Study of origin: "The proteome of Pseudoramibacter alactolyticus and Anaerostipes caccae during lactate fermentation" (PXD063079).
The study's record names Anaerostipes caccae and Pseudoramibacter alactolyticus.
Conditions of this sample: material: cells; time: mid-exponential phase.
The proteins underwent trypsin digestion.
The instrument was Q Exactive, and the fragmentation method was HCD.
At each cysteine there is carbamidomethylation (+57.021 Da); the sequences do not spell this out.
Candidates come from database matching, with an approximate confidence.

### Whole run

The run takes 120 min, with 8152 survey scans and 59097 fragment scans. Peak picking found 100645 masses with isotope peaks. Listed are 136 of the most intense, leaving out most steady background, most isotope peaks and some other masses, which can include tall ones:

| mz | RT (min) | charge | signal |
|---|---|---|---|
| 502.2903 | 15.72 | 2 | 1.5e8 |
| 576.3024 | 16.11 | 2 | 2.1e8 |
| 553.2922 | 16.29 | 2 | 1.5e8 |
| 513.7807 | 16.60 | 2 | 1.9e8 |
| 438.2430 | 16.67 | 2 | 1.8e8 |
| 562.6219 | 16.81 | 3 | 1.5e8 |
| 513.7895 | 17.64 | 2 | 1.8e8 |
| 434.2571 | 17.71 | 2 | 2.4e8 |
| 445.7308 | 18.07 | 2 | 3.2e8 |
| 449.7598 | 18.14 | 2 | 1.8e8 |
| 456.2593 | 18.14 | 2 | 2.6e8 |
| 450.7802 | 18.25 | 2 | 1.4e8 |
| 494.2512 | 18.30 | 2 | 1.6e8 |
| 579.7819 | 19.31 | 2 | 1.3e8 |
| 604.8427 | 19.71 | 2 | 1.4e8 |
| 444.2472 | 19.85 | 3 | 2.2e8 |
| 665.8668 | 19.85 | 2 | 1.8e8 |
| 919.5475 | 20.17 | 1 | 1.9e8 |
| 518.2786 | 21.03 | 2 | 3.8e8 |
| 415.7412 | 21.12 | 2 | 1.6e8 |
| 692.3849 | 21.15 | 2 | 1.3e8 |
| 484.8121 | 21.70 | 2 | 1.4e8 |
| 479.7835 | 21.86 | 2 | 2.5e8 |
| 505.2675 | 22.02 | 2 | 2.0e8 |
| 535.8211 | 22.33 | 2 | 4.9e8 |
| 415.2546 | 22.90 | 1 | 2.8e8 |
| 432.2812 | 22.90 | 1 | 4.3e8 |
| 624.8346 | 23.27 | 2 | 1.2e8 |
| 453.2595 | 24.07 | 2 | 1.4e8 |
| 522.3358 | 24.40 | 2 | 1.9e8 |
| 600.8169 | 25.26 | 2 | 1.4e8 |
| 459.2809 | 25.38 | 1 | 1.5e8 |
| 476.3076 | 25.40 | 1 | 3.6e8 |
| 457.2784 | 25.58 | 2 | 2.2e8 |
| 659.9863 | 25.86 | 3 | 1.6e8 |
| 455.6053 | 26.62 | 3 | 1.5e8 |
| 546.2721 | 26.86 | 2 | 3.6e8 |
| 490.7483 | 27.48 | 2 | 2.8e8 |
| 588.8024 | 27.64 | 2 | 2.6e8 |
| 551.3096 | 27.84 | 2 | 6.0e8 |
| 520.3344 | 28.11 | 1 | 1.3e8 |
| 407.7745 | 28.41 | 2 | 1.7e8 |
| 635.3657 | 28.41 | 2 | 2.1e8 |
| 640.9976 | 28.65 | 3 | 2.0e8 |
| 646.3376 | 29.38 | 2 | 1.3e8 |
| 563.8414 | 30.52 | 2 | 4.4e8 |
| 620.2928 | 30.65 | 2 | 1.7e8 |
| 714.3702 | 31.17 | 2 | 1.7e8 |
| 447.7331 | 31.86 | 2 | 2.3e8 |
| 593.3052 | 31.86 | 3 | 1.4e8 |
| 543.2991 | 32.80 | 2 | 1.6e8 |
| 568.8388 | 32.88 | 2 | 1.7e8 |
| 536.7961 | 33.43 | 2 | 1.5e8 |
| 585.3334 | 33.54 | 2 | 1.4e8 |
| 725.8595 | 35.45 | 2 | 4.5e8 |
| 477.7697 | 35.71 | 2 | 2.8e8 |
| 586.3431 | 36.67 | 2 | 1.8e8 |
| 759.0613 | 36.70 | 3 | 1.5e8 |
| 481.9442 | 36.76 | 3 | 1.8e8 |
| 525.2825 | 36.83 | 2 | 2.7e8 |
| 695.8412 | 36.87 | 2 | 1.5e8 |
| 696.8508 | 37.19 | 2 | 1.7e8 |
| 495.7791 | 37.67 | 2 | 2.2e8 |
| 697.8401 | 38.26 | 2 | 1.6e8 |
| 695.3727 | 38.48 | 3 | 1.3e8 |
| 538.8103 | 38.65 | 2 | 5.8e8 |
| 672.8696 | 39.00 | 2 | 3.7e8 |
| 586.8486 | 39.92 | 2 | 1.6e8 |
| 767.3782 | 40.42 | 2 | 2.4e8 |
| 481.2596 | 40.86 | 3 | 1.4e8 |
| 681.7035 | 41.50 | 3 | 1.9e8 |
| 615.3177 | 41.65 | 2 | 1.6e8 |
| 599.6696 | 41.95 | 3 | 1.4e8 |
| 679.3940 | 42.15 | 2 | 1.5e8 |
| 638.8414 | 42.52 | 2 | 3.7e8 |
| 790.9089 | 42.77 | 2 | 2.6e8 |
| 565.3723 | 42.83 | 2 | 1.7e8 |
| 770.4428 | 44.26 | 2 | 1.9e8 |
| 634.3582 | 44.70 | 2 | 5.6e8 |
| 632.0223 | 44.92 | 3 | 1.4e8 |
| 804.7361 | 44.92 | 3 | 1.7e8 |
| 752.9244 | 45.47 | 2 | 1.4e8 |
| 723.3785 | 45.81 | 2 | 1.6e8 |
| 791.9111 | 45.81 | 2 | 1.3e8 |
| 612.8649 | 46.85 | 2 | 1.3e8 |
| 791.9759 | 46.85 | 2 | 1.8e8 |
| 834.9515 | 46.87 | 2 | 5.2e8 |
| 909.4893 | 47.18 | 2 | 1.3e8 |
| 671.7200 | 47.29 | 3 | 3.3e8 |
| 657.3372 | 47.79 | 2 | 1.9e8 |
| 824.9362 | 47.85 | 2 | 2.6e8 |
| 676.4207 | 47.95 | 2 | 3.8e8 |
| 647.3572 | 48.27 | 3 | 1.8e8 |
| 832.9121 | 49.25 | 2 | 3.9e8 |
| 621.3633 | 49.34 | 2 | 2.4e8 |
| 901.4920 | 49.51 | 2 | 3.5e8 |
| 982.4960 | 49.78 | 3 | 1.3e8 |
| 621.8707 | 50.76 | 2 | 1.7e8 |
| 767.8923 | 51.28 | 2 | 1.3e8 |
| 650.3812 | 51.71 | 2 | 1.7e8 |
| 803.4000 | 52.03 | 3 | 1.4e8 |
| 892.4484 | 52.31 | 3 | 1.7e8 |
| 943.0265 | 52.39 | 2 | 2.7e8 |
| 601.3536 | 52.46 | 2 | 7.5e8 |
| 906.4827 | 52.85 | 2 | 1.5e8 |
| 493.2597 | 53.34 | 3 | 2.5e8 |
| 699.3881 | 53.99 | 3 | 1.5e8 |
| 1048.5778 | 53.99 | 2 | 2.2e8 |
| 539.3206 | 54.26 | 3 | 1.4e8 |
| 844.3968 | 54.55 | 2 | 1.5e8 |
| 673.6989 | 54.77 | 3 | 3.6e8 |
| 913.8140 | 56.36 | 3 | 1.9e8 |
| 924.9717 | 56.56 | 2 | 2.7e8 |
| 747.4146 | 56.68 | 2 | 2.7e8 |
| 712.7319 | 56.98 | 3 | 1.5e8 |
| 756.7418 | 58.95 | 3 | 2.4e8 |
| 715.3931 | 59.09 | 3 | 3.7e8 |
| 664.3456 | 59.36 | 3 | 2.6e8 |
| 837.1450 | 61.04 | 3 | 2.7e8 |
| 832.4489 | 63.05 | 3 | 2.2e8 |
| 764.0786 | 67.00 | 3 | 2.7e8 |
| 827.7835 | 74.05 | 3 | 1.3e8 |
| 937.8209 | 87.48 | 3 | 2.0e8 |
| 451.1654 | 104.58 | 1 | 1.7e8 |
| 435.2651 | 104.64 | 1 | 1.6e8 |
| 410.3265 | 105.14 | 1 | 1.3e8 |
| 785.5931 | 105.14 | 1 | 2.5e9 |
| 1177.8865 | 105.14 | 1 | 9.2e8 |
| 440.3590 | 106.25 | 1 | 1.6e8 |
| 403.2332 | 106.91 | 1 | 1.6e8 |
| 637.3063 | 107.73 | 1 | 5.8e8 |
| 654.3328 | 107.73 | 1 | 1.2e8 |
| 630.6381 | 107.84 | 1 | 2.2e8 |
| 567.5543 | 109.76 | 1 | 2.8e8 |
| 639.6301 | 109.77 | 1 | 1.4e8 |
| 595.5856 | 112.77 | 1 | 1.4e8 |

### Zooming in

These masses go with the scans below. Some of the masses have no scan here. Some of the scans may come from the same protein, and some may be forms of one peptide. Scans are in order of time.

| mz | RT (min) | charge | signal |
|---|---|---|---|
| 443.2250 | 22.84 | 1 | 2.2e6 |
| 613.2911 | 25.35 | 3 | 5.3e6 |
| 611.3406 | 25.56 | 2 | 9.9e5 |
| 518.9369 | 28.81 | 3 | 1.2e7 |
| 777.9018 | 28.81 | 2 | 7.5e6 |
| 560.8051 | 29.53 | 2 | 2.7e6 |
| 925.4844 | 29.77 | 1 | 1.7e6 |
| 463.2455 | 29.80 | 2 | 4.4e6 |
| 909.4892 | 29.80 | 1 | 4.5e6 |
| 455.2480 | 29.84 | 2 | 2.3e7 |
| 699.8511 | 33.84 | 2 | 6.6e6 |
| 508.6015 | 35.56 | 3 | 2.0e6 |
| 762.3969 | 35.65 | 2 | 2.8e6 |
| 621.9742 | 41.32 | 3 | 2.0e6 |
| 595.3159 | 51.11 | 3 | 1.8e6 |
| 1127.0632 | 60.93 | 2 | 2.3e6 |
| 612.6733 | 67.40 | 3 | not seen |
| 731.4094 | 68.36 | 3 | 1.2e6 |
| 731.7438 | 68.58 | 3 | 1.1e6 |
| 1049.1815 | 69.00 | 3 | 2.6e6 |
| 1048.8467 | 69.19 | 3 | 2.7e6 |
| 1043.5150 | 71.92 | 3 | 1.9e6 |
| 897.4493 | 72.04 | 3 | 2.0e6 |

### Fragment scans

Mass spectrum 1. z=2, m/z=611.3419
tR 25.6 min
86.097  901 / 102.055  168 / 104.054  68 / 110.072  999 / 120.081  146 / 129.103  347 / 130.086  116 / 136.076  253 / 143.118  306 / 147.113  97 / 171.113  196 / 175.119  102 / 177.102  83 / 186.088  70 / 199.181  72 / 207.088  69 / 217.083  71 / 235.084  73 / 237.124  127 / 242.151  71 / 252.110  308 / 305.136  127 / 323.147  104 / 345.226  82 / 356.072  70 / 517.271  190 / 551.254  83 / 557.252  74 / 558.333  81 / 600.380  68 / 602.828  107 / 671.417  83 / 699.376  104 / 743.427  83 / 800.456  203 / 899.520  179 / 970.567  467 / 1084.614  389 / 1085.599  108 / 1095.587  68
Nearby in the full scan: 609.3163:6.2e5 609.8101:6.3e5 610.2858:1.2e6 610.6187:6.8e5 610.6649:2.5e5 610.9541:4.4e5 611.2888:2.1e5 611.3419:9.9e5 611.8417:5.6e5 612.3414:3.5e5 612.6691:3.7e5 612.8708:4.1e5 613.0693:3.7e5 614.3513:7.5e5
Top hit: HNAVEINVLGR (firm, 99%)
Assigned peaks:
86.097  901 (L/I immonium) / 102.055  168 (E immonium) / 104.054  68 (?) / 110.072  999 (H immonium) / 120.081  146 (?) / 129.103  347 (?) / 130.086  116 (?) / 136.076  253 (?) / 143.118  306 (int(AV-CO)) / 147.113  97 (?) / 171.113  196 (int(AV)) / 175.119  102 (y1+) / 177.102  83 (?) / 186.088  70 (int(NA)) / 199.181  72 (?) / 207.088  69 (?) / 217.083  71 (?) / 235.084  73 (b2-NH3+) / 237.124  127 (?) / 242.151  71 (?) / 252.110  308 (b2+) / 305.136  127 (b3-H2O+) / 323.147  104 (b3+) / 345.226  82 (y3+) / 356.072  70 (?) / 517.271  190 (?) / 551.254  83 (b5+) / 557.252  74 (?) / 558.333  81 (y5+) / 600.380  68 (?) / 602.828  107 (precursor-NH3++) / 671.417  83 (y6+) / 699.376  104 (?) / 743.427  83 (?) / 800.456  203 (y7+) / 899.520  179 (y8+) / 970.567  467 (y9+) / 1084.614  389 (y10+) / 1085.599  108 (?) / 1095.587  68 (?)

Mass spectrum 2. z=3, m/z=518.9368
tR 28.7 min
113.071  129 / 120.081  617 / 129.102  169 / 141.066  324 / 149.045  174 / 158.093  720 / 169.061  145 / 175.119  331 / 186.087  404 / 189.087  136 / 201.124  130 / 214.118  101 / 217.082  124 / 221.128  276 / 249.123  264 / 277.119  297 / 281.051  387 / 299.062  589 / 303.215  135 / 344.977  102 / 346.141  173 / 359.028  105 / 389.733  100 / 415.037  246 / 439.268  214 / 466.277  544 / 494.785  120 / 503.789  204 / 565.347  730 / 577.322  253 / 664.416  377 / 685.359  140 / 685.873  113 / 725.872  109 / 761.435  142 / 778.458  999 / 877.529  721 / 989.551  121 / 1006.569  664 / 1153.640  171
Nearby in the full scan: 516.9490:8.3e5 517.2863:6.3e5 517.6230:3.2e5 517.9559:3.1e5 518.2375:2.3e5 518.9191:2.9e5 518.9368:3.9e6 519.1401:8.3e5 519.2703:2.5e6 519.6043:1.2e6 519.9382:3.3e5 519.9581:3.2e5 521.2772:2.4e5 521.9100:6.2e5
Top hit: NADTFEVNVVYKR (firm, 99%)
Assigned peaks:
113.071  129 (?) / 120.081  617 (F immonium) / 129.102  169 (?) / 141.066  324 (?) / 149.045  174 (?) / 158.093  720 (a2+) / 169.061  145 (b2-NH3+) / 175.119  331 (y1+) / 186.087  404 (b2+) / 189.087  136 (int(DT-CO)) / 201.124  130 (?) / 214.118  101 (int(VN)) / 217.082  124 (int(DT)) / 221.128  276 (int(TF-CO)) / 249.123  264 (int(TF)) / 277.119  297 (int(FE)) / 281.051  387 (?) / 299.062  589 (?) / 303.215  135 (y2+) / 344.977  102 (?) / 346.141  173 (?) / 359.028  105 (?) / 389.733  100 (y6++) / 415.037  246 (?) / 439.268  214 (y7++) / 466.277  544 (y3+) / 494.785  120 (y8-H2O++) / 503.789  204 (y8++) / 565.347  730 (y4+) / 577.322  253 (y9++) / 664.416  377 (y5+) / 685.359  140 (y11++) / 685.873  113 (?) / 725.872  109 (?) / 761.435  142 (y6-NH3+) / 778.458  999 (y6+) / 877.529  721 (y7+) / 989.551  121 (y8-NH3+) / 1006.569  664 (y8+) / 1153.640  171 (y9+)

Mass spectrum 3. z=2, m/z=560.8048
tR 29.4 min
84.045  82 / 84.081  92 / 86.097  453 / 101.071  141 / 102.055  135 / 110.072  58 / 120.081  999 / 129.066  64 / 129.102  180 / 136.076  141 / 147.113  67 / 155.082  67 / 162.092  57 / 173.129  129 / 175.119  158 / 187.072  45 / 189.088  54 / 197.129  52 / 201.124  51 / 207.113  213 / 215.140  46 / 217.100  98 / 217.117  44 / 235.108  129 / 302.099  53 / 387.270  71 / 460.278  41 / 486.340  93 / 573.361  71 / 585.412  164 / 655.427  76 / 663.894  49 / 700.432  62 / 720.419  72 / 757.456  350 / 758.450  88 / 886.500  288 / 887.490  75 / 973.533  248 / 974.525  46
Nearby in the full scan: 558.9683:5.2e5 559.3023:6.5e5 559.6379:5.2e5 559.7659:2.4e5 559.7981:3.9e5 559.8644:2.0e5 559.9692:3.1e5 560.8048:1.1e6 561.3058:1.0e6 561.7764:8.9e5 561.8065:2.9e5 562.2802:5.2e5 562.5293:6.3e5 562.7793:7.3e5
Top hit: FSEGDVVIVR (firm, 99%)
Assigned peaks:
84.045  82 (E-H2O immonium) / 84.081  92 (?) / 86.097  453 (L/I immonium) / 101.071  141 (?) / 102.055  135 (E immonium) / 110.072  58 (?) / 120.081  999 (F immonium) / 129.066  64 (?) / 129.102  180 (?) / 136.076  141 (?) / 147.113  67 (?) / 155.082  67 (?) / 162.092  57 (?) / 173.129  129 (?) / 175.119  158 (y1+) / 187.072  45 (int(EG)) / 189.088  54 (?) / 197.129  52 (?) / 201.124  51 (?) / 207.113  213 (a2+) / 215.140  46 (?) / 217.100  98 (b2-H2O+) / 217.117  44 (?) / 235.108  129 (b2+) / 302.099  53 (int(EGD)) / 387.270  71 (y3+) / 460.278  41 (?) / 486.340  93 (y4+) / 573.361  71 (?) / 585.412  164 (y5+) / 655.427  76 (?) / 663.894  49 (?) / 700.432  62 (y6+) / 720.419  72 (?) / 757.456  350 (y7+) / 758.450  88 (?) / 886.500  288 (y8+) / 887.490  75 (?) / 973.533  248 (y9+) / 974.525  46 (?)

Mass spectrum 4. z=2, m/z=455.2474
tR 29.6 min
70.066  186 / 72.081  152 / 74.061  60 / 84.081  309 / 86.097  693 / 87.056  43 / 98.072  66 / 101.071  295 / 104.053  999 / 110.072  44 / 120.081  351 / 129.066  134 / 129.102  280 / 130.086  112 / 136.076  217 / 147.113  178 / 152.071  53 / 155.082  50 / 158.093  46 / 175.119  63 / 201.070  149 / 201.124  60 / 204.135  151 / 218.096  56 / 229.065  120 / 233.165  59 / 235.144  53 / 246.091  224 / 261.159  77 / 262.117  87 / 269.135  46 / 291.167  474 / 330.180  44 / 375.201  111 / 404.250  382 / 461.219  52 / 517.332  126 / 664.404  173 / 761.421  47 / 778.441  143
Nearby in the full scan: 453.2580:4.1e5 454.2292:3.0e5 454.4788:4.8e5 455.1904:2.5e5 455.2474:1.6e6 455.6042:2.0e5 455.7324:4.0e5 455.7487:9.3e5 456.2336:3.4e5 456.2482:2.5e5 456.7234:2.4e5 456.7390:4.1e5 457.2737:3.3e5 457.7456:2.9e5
Top hit: MNFIISGK (firm, 99%)
Assigned peaks:
70.066  186 (?) / 72.081  152 (?) / 74.061  60 (?) / 84.081  309 (K-NH3 immonium) / 86.097  693 (L/I immonium) / 87.056  43 (N immonium) / 98.072  66 (?) / 101.071  295 (?) / 104.053  999 (M immonium) / 110.072  44 (?) / 120.081  351 (F immonium) / 129.066  134 (?) / 129.102  280 (y1-H2O+) / 130.086  112 (y1-NH3+) / 136.076  217 (?) / 147.113  178 (y1+) / 152.071  53 (?) / 155.082  50 (?) / 158.093  46 (?) / 175.119  63 (?) / 201.070  149 (?) / 201.124  60 (int(IS)) / 204.135  151 (y2+) / 218.096  56 (a2+) / 229.065  120 (b2-NH3+) / 233.165  59 (int(FI-CO)) / 235.144  53 (?) / 246.091  224 (b2+) / 261.159  77 (int(FI)) / 262.117  87 (int(NF)) / 269.135  46 (?) / 291.167  474 (y3+) / 330.180  44 (?) / 375.201  111 (int(NFI)) / 404.250  382 (y4+) / 461.219  52 (?) / 517.332  126 (y5+) / 664.404  173 (y6+) / 761.421  47 (y7-NH3+) / 778.441  143 (y7+)

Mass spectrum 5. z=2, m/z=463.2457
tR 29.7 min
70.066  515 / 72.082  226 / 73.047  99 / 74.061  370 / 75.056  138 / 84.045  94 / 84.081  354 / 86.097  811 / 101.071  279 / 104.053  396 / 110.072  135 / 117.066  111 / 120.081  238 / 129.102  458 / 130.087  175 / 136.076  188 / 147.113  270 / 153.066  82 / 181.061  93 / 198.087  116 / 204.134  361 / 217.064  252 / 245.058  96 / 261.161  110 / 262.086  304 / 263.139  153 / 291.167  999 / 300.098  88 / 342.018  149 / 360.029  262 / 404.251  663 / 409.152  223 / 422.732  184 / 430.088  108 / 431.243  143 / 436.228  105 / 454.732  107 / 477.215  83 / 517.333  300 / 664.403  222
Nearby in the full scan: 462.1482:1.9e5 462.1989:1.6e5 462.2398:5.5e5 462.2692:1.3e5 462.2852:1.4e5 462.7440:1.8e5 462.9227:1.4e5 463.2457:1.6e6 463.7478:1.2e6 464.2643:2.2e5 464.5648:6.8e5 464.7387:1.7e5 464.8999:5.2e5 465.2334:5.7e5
Relative to scan 4, this peptide measures about 16.00 Da heavier. The peaks in common include scan 4's y1+, y2+, y3+, y4+, y5+ and y6+. Shifted by that mass: that scan's b2+ to 262.086.
Top hit: M[Oxidation]NFIISGK (firm, 99%)
Assigned peaks:
70.066  515 (?) / 72.082  226 (?) / 73.047  99 (?) / 74.061  370 (?) / 75.056  138 (?) / 84.045  94 (?) / 84.081  354 (K-NH3 immonium) / 86.097  811 (L/I immonium) / 101.071  279 (?) / 104.053  396 (M immonium) / 110.072  135 (?) / 117.066  111 (?) / 120.081  238 (F immonium) / 129.102  458 (y1-H2O+) / 130.087  175 (y1-NH3+) / 136.076  188 (?) / 147.113  270 (y1+) / 153.066  82 (?) / 181.061  93 (?) / 198.087  116 (b2-CH4SO+) / 204.134  361 (y2+) / 217.064  252 (?) / 245.058  96 (b2-NH3+) / 261.161  110 (int(FI)) / 262.086  304 (b2+) / 263.139  153 (?) / 291.167  999 (y3+) / 300.098  88 (?) / 342.018  149 (?) / 360.029  262 (?) / 404.251  663 (y4+) / 409.152  223 (b3+) / 422.732  184 (?) / 430.088  108 (?) / 431.243  143 (precursor-CH4SO++) / 436.228  105 (?) / 454.732  107 (precursor-NH3++) / 477.215  83 (?) / 517.333  300 (y5+) / 664.403  222 (y6+)

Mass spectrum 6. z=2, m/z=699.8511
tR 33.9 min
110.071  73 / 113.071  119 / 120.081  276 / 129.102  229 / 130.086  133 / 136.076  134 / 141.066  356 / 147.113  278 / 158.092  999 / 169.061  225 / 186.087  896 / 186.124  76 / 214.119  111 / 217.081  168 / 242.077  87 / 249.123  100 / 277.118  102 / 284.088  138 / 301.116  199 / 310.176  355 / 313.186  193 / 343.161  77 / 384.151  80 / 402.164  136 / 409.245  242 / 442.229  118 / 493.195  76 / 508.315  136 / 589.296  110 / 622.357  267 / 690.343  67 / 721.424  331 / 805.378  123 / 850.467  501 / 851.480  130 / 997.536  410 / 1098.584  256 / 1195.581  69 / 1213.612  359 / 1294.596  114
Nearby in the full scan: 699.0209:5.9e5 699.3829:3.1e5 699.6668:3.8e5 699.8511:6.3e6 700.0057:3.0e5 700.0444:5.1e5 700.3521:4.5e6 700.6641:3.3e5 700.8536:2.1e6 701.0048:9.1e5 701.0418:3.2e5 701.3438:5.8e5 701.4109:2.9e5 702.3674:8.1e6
Against scan 2, the neutral mass is about 156.10 Da lighter. The peaks in common include that scan's b2+. Moved by the same mass: scan 2's y2+ to 147.113 (y1+ here), y3+ to 310.176 (y2+ here), y4+ to 409.245 (y3+ here), y5+ to 508.315 (y4+ here), y6+ to 622.357 (y5+ here).
Top hit: NADTFEVNVVYK (firm, 99%)
Assigned peaks:
110.071  73 (?) / 113.071  119 (?) / 120.081  276 (F immonium) / 129.102  229 (y1-H2O+) / 130.086  133 (y1-NH3+) / 136.076  134 (Y immonium) / 141.066  356 (?) / 147.113  278 (y1+) / 158.092  999 (a2+) / 169.061  225 (b2-NH3+) / 186.087  896 (b2+) / 186.124  76 (int(VN-CO)) / 214.119  111 (int(VN)) / 217.081  168 (int(DT)) / 242.077  87 (?) / 249.123  100 (int(TF)) / 277.118  102 (int(FE)) / 284.088  138 (b3-NH3+) / 301.116  199 (b3+) / 310.176  355 (y2+) / 313.186  193 (int(VNV)) / 343.161  77 (int(EVN)) / 384.151  80 (b4-H2O+) / 402.164  136 (b4+) / 409.245  242 (y3+) / 442.229  118 (int(EVNV)) / 493.195  76 (int(DTFE)) / 508.315  136 (y4+) / 589.296  110 (?) / 622.357  267 (y5+) / 690.343  67 (?) / 721.424  331 (y6+) / 805.378  123 (?) / 850.467  501 (y7+) / 851.480  130 (?) / 997.536  410 (y8+) / 1098.584  256 (y9+) / 1195.581  69 (?) / 1213.612  359 (y10+) / 1294.596  114 (?)

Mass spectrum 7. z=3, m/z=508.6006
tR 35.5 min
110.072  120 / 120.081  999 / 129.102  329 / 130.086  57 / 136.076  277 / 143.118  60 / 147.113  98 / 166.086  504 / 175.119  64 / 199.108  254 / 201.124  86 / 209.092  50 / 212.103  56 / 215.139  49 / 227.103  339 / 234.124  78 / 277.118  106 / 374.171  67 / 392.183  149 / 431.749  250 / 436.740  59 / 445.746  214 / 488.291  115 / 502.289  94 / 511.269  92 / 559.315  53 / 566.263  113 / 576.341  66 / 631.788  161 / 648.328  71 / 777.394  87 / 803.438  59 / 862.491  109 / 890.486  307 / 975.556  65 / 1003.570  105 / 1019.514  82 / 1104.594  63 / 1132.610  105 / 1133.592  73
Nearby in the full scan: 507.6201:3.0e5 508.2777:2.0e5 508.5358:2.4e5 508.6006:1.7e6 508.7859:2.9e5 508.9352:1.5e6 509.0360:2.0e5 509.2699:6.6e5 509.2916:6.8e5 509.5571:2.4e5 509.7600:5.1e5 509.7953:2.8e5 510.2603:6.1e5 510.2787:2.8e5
Top hit: RKGNTYGLIEPEF (good, 90%)
Assigned peaks:
110.072  120 (?) / 120.081  999 (F immonium) / 129.102  329 (?) / 130.086  57 (?) / 136.076  277 (Y immonium) / 143.118  60 (?) / 147.113  98 (?) / 166.086  504 (y1+) / 175.119  64 (?) / 199.108  254 (int(EP-CO)) / 201.124  86 (?) / 209.092  50 (int(EP-H2O)) / 212.103  56 (?) / 215.139  49 (?) / 227.103  339 (int(EP)) / 234.124  78 (?) / 277.118  106 (y2-H2O+) / 374.171  67 (y3-H2O+) / 392.183  149 (y3+) / 431.749  250 (?) / 436.740  59 (b8-H2O++) / 445.746  214 (b8++) / 488.291  115 (?) / 502.289  94 (b9++) / 511.269  92 (?) / 559.315  53 (?) / 566.263  113 (?) / 576.341  66 (?) / 631.788  161 (?) / 648.328  71 (?) / 777.394  87 (?) / 803.438  59 (?) / 862.491  109 (a8+) / 890.486  307 (b8+) / 975.556  65 (?) / 1003.570  105 (b9+) / 1019.514  82 (?) / 1104.594  63 (?) / 1132.610  105 (b10+) / 1133.592  73 (?)

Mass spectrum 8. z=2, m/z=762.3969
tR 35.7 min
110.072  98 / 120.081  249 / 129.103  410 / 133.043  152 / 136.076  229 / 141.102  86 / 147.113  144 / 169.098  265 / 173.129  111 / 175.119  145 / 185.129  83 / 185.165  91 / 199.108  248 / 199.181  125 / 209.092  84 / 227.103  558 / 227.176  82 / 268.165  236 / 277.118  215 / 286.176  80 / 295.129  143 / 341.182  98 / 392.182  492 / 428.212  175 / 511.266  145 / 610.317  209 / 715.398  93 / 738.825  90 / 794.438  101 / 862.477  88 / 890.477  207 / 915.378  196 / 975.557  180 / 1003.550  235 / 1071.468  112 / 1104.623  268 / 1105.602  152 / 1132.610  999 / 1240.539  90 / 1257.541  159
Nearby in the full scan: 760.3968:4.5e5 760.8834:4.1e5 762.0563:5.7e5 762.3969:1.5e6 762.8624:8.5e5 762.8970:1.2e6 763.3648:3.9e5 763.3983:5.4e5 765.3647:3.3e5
Same neutral mass as scan 7, in a different charge state and at about the same time. The peaks in common include scan 7's b8+, b10+ and y3+.
Top hit: RKGNTYGLIEPEF (good, 90%)
Assigned peaks:
110.072  98 (?) / 120.081  249 (F immonium) / 129.103  410 (?) / 133.043  152 (?) / 136.076  229 (Y immonium) / 141.102  86 (?) / 147.113  144 (?) / 169.098  265 (?) / 173.129  111 (?) / 175.119  145 (?) / 185.129  83 (?) / 185.165  91 (?) / 199.108  248 (?) / 199.181  125 (?) / 209.092  84 (?) / 227.103  558 (?) / 227.176  82 (?) / 268.165  236 (?) / 277.118  215 (y2-H2O+) / 286.176  80 (?) / 295.129  143 (y2+) / 341.182  98 (?) / 392.182  492 (y3+) / 428.212  175 (?) / 511.266  145 (?) / 610.317  209 (?) / 715.398  93 (?) / 738.825  90 (?) / 794.438  101 (?) / 862.477  88 (?) / 890.477  207 (b8+) / 915.378  196 (?) / 975.557  180 (?) / 1003.550  235 (?) / 1071.468  112 (?) / 1104.623  268 (?) / 1105.602  152 (?) / 1132.610  999 (b10+) / 1240.539  90 (?) / 1257.541  159 (?)

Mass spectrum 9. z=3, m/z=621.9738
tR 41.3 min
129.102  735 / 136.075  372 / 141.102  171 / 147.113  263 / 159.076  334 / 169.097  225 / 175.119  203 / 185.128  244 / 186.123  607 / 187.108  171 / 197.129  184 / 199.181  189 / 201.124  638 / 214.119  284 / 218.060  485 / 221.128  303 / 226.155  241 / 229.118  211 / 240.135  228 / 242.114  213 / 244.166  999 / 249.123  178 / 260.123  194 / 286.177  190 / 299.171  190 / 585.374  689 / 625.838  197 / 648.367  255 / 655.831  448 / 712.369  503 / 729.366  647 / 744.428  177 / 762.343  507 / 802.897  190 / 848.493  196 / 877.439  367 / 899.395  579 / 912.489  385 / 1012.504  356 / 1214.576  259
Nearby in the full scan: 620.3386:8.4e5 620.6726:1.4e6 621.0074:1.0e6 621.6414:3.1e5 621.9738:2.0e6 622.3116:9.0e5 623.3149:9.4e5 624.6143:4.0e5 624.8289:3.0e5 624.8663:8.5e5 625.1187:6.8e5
Top hit: TGTFFGLQIHGNSMEPK (firm, 99%)
Assigned peaks:
129.102  735 (y1-H2O+) / 136.075  372 (?) / 141.102  171 (?) / 147.113  263 (y1+) / 159.076  334 (b2+) / 169.097  225 (?) / 175.119  203 (?) / 185.128  244 (?) / 186.123  607 (?) / 187.108  171 (y3++) / 197.129  184 (?) / 199.181  189 (?) / 201.124  638 (?) / 214.119  284 (?) / 218.060  485 (?) / 221.128  303 (?) / 226.155  241 (y2-H2O+) / 229.118  211 (?) / 240.135  228 (?) / 242.114  213 (b3-H2O+) / 244.166  999 (y2+) / 249.123  178 (?) / 260.123  194 (b3+) / 286.177  190 (?) / 299.171  190 (int(GLQ)) / 585.374  689 (?) / 625.838  197 (?) / 648.367  255 (?) / 655.831  448 (y12++) / 712.369  503 (?) / 729.366  647 (y13++) / 744.428  177 (?) / 762.343  507 (y7+) / 802.897  190 (y14++) / 848.493  196 (?) / 877.439  367 (?) / 899.395  579 (y8+) / 912.489  385 (?) / 1012.504  356 (?) / 1214.576  259 (?)

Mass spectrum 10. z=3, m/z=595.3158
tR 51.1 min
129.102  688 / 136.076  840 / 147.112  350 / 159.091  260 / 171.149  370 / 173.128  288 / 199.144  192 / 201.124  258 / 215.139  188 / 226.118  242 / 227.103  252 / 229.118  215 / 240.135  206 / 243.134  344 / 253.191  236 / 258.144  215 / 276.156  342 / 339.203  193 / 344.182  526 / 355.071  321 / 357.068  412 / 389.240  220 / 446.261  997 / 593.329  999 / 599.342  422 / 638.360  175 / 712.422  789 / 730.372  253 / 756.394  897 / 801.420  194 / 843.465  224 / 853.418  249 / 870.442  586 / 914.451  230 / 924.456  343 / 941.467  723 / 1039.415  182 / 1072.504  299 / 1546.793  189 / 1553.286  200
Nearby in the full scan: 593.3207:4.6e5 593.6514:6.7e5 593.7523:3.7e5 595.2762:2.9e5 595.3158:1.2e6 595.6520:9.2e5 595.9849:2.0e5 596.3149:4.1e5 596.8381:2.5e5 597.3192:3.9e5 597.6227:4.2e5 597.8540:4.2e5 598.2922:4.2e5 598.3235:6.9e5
Top hit: IDKIELMANYFGIEK (firm, 99%)
Assigned peaks:
129.102  688 (y1-H2O+) / 136.076  840 (Y immonium) / 147.112  350 (y1+) / 159.091  260 (?) / 171.149  370 (?) / 173.128  288 (?) / 199.144  192 (?) / 201.124  258 (a2+) / 215.139  188 (int(IE-CO)) / 226.118  242 (?) / 227.103  252 (?) / 229.118  215 (b2+) / 240.135  206 (?) / 243.134  344 (int(IE)) / 253.191  236 (?) / 258.144  215 (y2-H2O+) / 276.156  342 (y2+) / 339.203  193 (b3-H2O+) / 344.182  526 (?) / 355.071  321 (?) / 357.068  412 (?) / 389.240  220 (y3+) / 446.261  997 (y4+) / 593.329  999 (y5+) / 599.342  422 (b5+) / 638.360  175 (?) / 712.422  789 (b6+) / 730.372  253 (?) / 756.394  897 (y6+) / 801.420  194 (?) / 843.465  224 (b7+) / 853.418  249 (y7-NH3+) / 870.442  586 (y7+) / 914.451  230 (?) / 924.456  343 (y8-NH3+) / 941.467  723 (y8+) / 1039.415  182 (?) / 1072.504  299 (y9+) / 1546.793  189 (?) / 1553.286  200 (?)

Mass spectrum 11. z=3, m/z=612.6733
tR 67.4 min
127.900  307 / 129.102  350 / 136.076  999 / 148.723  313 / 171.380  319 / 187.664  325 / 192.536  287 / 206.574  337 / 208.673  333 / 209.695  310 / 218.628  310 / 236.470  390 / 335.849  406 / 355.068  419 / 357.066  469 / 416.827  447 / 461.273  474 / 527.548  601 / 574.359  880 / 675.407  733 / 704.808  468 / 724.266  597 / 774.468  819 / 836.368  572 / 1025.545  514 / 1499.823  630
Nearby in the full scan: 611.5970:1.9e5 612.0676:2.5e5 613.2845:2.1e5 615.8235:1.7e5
Top hit: YLTDDIDIIVTLSVQK (good, 90%)
Assigned peaks:
127.900  307 (?) / 129.102  350 (y1-H2O+) / 136.076  999 (Y immonium) / 148.723  313 (?) / 171.380  319 (?) / 187.664  325 (?) / 192.536  287 (?) / 206.574  337 (?) / 208.673  333 (?) / 209.695  310 (?) / 218.628  310 (?) / 236.470  390 (?) / 335.849  406 (?) / 355.068  419 (?) / 357.066  469 (?) / 416.827  447 (?) / 461.273  474 (y4+) / 527.548  601 (?) / 574.359  880 (y5+) / 675.407  733 (y6+) / 704.808  468 (?) / 724.266  597 (?) / 774.468  819 (y7+) / 836.368  572 (b7+) / 1025.545  514 (?) / 1499.823  630 (?)

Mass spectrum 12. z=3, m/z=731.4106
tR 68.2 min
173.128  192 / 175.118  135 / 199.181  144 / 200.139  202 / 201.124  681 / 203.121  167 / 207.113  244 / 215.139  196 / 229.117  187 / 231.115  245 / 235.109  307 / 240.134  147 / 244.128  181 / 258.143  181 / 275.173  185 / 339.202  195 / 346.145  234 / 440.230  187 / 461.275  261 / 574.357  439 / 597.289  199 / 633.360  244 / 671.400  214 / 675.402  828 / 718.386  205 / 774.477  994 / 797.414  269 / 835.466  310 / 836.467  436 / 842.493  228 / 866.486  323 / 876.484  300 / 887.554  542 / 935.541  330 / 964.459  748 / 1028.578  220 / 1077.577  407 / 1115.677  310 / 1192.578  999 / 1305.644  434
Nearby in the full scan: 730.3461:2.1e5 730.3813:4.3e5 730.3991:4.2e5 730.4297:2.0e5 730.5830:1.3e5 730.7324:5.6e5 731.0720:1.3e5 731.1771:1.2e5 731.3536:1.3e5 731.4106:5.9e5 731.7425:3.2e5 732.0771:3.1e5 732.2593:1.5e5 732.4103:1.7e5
Relative to scan 11, the neutral mass is about 356.21 Da heavier. The peaks in common include scan 11's y4+, y5+, y6+ and y7+. Shifted by that mass: that scan's b7+ to 1192.578 (b10+ here).
Top hit: LDKYLTDDIDIIVTLSVQK (firm, 99%)
Assigned peaks:
173.128  192 (?) / 175.118  135 (?) / 199.181  144 (?) / 200.139  202 (?) / 201.124  681 (a2+) / 203.121  167 (?) / 207.113  244 (?) / 215.139  196 (int(LT)) / 229.117  187 (b2+) / 231.115  245 (?) / 235.109  307 (?) / 240.134  147 (?) / 244.128  181 (int(DK)) / 258.143  181 (y2-NH3+) / 275.173  185 (y2+) / 339.202  195 (b3-H2O+) / 346.145  234 (?) / 440.230  187 (?) / 461.275  261 (y4+) / 574.357  439 (y5+) / 597.289  199 (?) / 633.360  244 (b5+) / 671.400  214 (?) / 675.402  828 (y6+) / 718.386  205 (?) / 774.477  994 (y7+) / 797.414  269 (?) / 835.466  310 (?) / 836.467  436 (?) / 842.493  228 (?) / 866.486  323 (b15++) / 876.484  300 (?) / 887.554  542 (y8+) / 935.541  330 (?) / 964.459  748 (b8+) / 1028.578  220 (?) / 1077.577  407 (?) / 1115.677  310 (y10+) / 1192.578  999 (b10+) / 1305.644  434 (b11+)

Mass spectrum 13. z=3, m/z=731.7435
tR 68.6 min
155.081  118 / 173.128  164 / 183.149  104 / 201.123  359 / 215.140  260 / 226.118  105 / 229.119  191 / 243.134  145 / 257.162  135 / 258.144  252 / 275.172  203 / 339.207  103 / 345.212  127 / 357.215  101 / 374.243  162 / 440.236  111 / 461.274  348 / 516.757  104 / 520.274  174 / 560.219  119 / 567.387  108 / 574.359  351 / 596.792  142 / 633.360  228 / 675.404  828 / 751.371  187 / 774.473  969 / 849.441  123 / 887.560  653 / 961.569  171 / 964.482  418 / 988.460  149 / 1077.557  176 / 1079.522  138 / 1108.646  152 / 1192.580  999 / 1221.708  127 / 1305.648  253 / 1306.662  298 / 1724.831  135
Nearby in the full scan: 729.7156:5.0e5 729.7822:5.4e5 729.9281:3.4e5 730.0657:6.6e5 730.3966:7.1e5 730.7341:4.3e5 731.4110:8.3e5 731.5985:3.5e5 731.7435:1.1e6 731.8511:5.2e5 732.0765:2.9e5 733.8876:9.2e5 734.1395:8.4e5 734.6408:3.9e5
Top hit: LDKYLTDDIDIIVTLSVQK at M+1 (firm, 99%)
Assigned peaks:
155.081  118 (?) / 173.128  164 (?) / 183.149  104 (?) / 201.123  359 (a2+) / 215.140  260 (int(LT)) / 226.118  105 (?) / 229.119  191 (b2+) / 243.134  145 (?) / 257.162  135 (y2-H2O+) / 258.144  252 (y2-NH3+) / 275.172  203 (y2+) / 339.207  103 (b3-H2O+) / 345.212  127 (?) / 357.215  101 (b3+) / 374.243  162 (y3+) / 440.236  111 (?) / 461.274  348 (y4+) / 516.757  104 (?) / 520.274  174 (b4+) / 560.219  119 (?) / 567.387  108 (?) / 574.359  351 (y5+) / 596.792  142 (b10++) / 633.360  228 (b5+) / 675.404  828 (y6+) / 751.371  187 (?) / 774.473  969 (y7+) / 849.441  123 (b7+) / 887.560  653 (y8+) / 961.569  171 (?) / 964.482  418 (?) / 988.460  149 (?) / 1077.557  176 (b9+) / 1079.522  138 (?) / 1108.646  152 (?) / 1192.580  999 (b10+) / 1221.708  127 (?) / 1305.648  253 (b11+) / 1306.662  298 (?) / 1724.831  135 (?)

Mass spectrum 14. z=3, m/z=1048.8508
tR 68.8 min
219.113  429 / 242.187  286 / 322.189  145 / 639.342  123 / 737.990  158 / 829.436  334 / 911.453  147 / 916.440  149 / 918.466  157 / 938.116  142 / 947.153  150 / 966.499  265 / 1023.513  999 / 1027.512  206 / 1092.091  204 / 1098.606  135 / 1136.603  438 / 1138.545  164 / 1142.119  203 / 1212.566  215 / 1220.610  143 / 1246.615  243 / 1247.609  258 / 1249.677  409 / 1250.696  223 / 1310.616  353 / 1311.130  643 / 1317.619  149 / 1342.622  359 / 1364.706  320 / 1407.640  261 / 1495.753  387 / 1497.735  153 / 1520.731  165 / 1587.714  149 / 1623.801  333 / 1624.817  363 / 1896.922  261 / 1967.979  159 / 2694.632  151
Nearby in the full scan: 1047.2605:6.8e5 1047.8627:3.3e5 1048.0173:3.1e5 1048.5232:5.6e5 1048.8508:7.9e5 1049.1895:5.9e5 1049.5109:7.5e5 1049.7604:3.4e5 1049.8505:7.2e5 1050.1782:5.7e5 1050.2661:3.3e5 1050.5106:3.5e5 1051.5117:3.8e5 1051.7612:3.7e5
Top hit: FAIKPM[Oxidation]DVEEACIQMDLLGHNFFVFR at M+1 (good, 90%); else FAIKP[Oxidation]MDVEEACIQMDLLGHNFFVFR at M+1 (speculative, 10%)
Assigned peaks for the leading candidate:
219.113  429 (b2+) / 242.187  286 (int(IK)) / 322.189  145 (y2+) / 639.342  123 (?) / 737.990  158 (?) / 829.436  334 (y6+) / 911.453  147 (?) / 916.440  149 (?) / 918.466  157 (b8+) / 938.116  142 (y23+++) / 947.153  150 (?) / 966.499  265 (y7+) / 1023.513  999 (y8+) / 1027.512  206 (?) / 1092.091  204 (?) / 1098.606  135 (?) / 1136.603  438 (y9+) / 1138.545  164 (?) / 1142.119  203 (?) / 1212.566  215 (?) / 1220.610  143 (?) / 1246.615  243 (?) / 1247.609  258 (b11+) / 1249.677  409 (y10+) / 1250.696  223 (?) / 1310.616  353 (y22-CH4SO++) / 1311.130  643 (?) / 1317.619  149 (?) / 1342.622  359 (y22++) / 1364.706  320 (y11+) / 1407.640  261 (b12+) / 1495.753  387 (y12+) / 1497.735  153 (?) / 1520.731  165 (b13+) / 1587.714  149 (?) / 1623.801  333 (y13+) / 1624.817  363 (y13+ isotope) / 1896.922  261 (y15+) / 1967.979  159 (y16+) / 2694.632  151 (?)

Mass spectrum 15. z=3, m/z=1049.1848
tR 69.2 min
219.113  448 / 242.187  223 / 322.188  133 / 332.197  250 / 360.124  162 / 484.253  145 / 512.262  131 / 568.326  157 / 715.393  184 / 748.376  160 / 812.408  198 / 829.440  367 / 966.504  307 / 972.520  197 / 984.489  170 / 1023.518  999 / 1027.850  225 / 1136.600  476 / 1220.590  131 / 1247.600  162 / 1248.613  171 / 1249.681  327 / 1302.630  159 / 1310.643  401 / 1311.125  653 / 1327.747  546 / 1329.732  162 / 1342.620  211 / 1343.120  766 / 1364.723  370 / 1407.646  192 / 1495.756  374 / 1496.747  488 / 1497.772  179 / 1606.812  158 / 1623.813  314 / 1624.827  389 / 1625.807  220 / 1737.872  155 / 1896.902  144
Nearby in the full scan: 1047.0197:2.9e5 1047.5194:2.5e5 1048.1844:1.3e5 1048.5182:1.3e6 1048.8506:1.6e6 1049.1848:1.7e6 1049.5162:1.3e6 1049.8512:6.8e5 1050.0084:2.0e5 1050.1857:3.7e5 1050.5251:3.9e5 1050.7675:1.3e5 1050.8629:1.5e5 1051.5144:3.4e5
Top hit: FAIKPM[Oxidation]DVEEACIQMDLLGHNFFVFR at M+2 (good, 90%); else FAIKP[Oxidation]MDVEEACIQMDLLGHNFFVFR at M+2 (speculative, 10%)
Assigned peaks for the leading candidate:
219.113  448 (b2+) / 242.187  223 (int(IK)) / 322.188  133 (y2+) / 332.197  250 (b3+) / 360.124  162 (int(PM[Oxidation]D)) / 484.253  145 (?) / 512.262  131 (y8++) / 568.326  157 (y4+) / 715.393  184 (y5+) / 748.376  160 (y12++) / 812.408  198 (y13++) / 829.440  367 (y6+) / 966.504  307 (y7+) / 972.520  197 (?) / 984.489  170 (y16++) / 1023.518  999 (y8+) / 1027.850  225 (?) / 1136.600  476 (y9+) / 1220.590  131 (y20++) / 1247.600  162 (b11+) / 1248.613  171 (b11+ isotope) / 1249.681  327 (y10+) / 1302.630  159 (?) / 1310.643  401 (?) / 1311.125  653 (?) / 1327.747  546 (?) / 1329.732  162 (?) / 1342.620  211 (y22++) / 1343.120  766 (y22++ isotope) / 1364.723  370 (y11+) / 1407.646  192 (b12+) / 1495.756  374 (y12+) / 1496.747  488 (?) / 1497.772  179 (?) / 1606.812  158 (?) / 1623.813  314 (y13+) / 1624.827  389 (y13+ isotope) / 1625.807  220 (?) / 1737.872  155 (?) / 1896.902  144 (?)

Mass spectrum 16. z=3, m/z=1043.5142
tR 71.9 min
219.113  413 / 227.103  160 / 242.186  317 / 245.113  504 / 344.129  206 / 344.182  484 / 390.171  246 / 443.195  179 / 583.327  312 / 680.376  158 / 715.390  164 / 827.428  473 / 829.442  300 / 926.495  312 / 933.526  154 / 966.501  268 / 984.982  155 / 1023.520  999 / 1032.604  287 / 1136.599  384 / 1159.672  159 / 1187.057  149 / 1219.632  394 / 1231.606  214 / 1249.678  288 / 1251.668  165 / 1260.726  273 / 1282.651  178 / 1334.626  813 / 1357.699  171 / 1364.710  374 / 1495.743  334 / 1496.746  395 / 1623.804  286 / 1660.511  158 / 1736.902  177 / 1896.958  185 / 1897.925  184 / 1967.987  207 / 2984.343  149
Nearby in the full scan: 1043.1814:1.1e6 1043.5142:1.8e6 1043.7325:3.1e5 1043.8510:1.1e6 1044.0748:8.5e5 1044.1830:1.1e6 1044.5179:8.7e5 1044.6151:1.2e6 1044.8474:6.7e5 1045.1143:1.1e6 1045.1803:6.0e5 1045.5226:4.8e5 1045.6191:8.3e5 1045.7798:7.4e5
Top hit: FAIKPMDVEEACIQMDLLGHNFFVFR at M+1 (firm, 99%)
Assigned peaks:
219.113  413 (b2+) / 227.103  160 (?) / 242.186  317 (int(IK)) / 245.113  504 (?) / 344.129  206 (int(PMD)) / 344.182  484 (?) / 390.171  246 (?) / 443.195  179 (int(PMDV)) / 583.327  312 (?) / 680.376  158 (?) / 715.390  164 (y5+) / 827.428  473 (?) / 829.442  300 (y6+) / 926.495  312 (?) / 933.526  154 (?) / 966.501  268 (y7+) / 984.982  155 (?) / 1023.520  999 (y8+) / 1032.604  287 (?) / 1136.599  384 (y9+) / 1159.672  159 (?) / 1187.057  149 (?) / 1219.632  394 (?) / 1231.606  214 (b11+) / 1249.678  288 (y10+) / 1251.668  165 (?) / 1260.726  273 (?) / 1282.651  178 (?) / 1334.626  813 (y22++) / 1357.699  171 (?) / 1364.710  374 (y11+) / 1495.743  334 (y12+) / 1496.746  395 (y12+ isotope) / 1623.804  286 (y13+) / 1660.511  158 (?) / 1736.902  177 (y14+) / 1896.958  185 (y15+) / 1897.925  184 (?) / 1967.987  207 (y16+) / 2984.343  149 (?)

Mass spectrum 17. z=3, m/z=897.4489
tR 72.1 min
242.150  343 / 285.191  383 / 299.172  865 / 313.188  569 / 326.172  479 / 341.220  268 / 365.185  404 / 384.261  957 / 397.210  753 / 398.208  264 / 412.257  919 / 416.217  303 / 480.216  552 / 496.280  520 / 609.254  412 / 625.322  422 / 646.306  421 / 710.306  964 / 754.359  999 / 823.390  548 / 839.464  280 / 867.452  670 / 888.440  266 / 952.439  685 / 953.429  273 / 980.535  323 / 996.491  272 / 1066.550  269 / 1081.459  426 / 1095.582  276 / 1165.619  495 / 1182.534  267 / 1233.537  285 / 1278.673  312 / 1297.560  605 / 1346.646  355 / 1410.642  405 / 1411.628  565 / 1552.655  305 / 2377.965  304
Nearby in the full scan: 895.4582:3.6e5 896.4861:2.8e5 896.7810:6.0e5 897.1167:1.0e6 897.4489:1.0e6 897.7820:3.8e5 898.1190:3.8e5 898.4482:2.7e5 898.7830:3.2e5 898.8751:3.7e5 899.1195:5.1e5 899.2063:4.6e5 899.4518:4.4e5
Top hit: VAAGIPIDAVEEIIDTEEITEDM[Oxidation]AK at M+2 (firm, 99%)
Assigned peaks:
242.150  343 (b3+) / 285.191  383 (?) / 299.172  865 (b4+) / 313.188  569 (int(AAGI)) / 326.172  479 (int(PID)) / 341.220  268 (?) / 365.185  404 (y3+) / 384.261  957 (a5+) / 397.210  753 (int(PIDA)) / 398.208  264 (?) / 412.257  919 (b5+) / 416.217  303 (y4-CH4SO+) / 480.216  552 (y4+) / 496.280  520 (int(PIDAV)) / 609.254  412 (y5+) / 625.322  422 (int(PIDAVE)) / 646.306  421 (y6-CH4SO+) / 710.306  964 (y6+) / 754.359  999 (?) / 823.390  548 (y7+) / 839.464  280 (?) / 867.452  670 (?) / 888.440  266 (y8-CH4SO+) / 952.439  685 (y8+) / 953.429  273 (?) / 980.535  323 (?) / 996.491  272 (?) / 1066.550  269 (?) / 1081.459  426 (y9+) / 1095.582  276 (?) / 1165.619  495 (b12+) / 1182.534  267 (y10+) / 1233.537  285 (?) / 1278.673  312 (b13+) / 1297.560  605 (y11+) / 1346.646  355 (y12-CH4SO+) / 1410.642  405 (y12+) / 1411.628  565 (?) / 1552.655  305 (?) / 2377.965  304 (?)

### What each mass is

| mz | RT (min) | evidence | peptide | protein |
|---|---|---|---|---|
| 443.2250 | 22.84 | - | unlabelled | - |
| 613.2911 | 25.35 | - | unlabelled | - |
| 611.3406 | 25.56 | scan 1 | HNAVEINVLGR | Repressor LexA (B0MB88) |
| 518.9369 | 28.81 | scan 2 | NADTFEVNVVYKR | raiA |
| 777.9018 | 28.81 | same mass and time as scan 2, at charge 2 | NADTFEVNVVYKR | raiA |
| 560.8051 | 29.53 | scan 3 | FSEGDVVIVR | Repressor LexA (B0MB88) |
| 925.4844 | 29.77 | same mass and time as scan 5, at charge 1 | M[Oxidation]NFIISGK | raiA |
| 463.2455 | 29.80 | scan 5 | M[Oxidation]NFIISGK | raiA |
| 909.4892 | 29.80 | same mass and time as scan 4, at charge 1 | MNFIISGK | raiA |
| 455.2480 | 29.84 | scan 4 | MNFIISGK | raiA |
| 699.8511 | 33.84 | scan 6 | NADTFEVNVVYK | raiA |
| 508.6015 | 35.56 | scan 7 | RKGNTYGLIEPEF | raiA |
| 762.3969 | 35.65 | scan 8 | RKGNTYGLIEPEF | raiA |
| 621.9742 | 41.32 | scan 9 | TGTFFGLQIHGNSMEPK | Repressor LexA (B0MB88) |
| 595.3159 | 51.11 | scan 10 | IDKIELMANYFGIEK | Repressor LexA (B0MB88) |
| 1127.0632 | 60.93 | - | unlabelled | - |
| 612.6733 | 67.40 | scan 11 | YLTDDIDIIVTLSVQK | raiA |
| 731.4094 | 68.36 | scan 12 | LDKYLTDDIDIIVTLSVQK | raiA |
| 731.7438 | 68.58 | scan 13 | LDKYLTDDIDIIVTLSVQK at M+1 | raiA |
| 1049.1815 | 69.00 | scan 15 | FAIKPM[Oxidation]DVEEACIQMDLLGHNFFVFR at M+2 (site uncertain) | raiA |
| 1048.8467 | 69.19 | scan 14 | FAIKPM[Oxidation]DVEEACIQMDLLGHNFFVFR at M+1 (site uncertain) | raiA |
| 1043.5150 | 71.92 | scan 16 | FAIKPMDVEEACIQMDLLGHNFFVFR at M+1 | raiA |
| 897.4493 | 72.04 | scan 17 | VAAGIPIDAVEEIIDTEEITEDM[Oxidation]AK at M+2 | Repressor LexA (B0MB88) |

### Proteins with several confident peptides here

- Scans 1, 3, 9, 10 and 17: 5 peptides of Repressor LexA (ANACAC_00815, B0MB88, Anaerostipes caccae). These scans cover residues 51-65 and 78-140 of its 209 residues.
- Scans 2, 4, 5, 6, 7, 8, 11, 12, 13, 14, 15 and 16: 7 peptides of Ribosome hibernation promoting factor (raiA, B0MGZ9, Anaerostipes caccae). These scans cover residues 1-8, 27-45 and 126-176 of its 176 residues.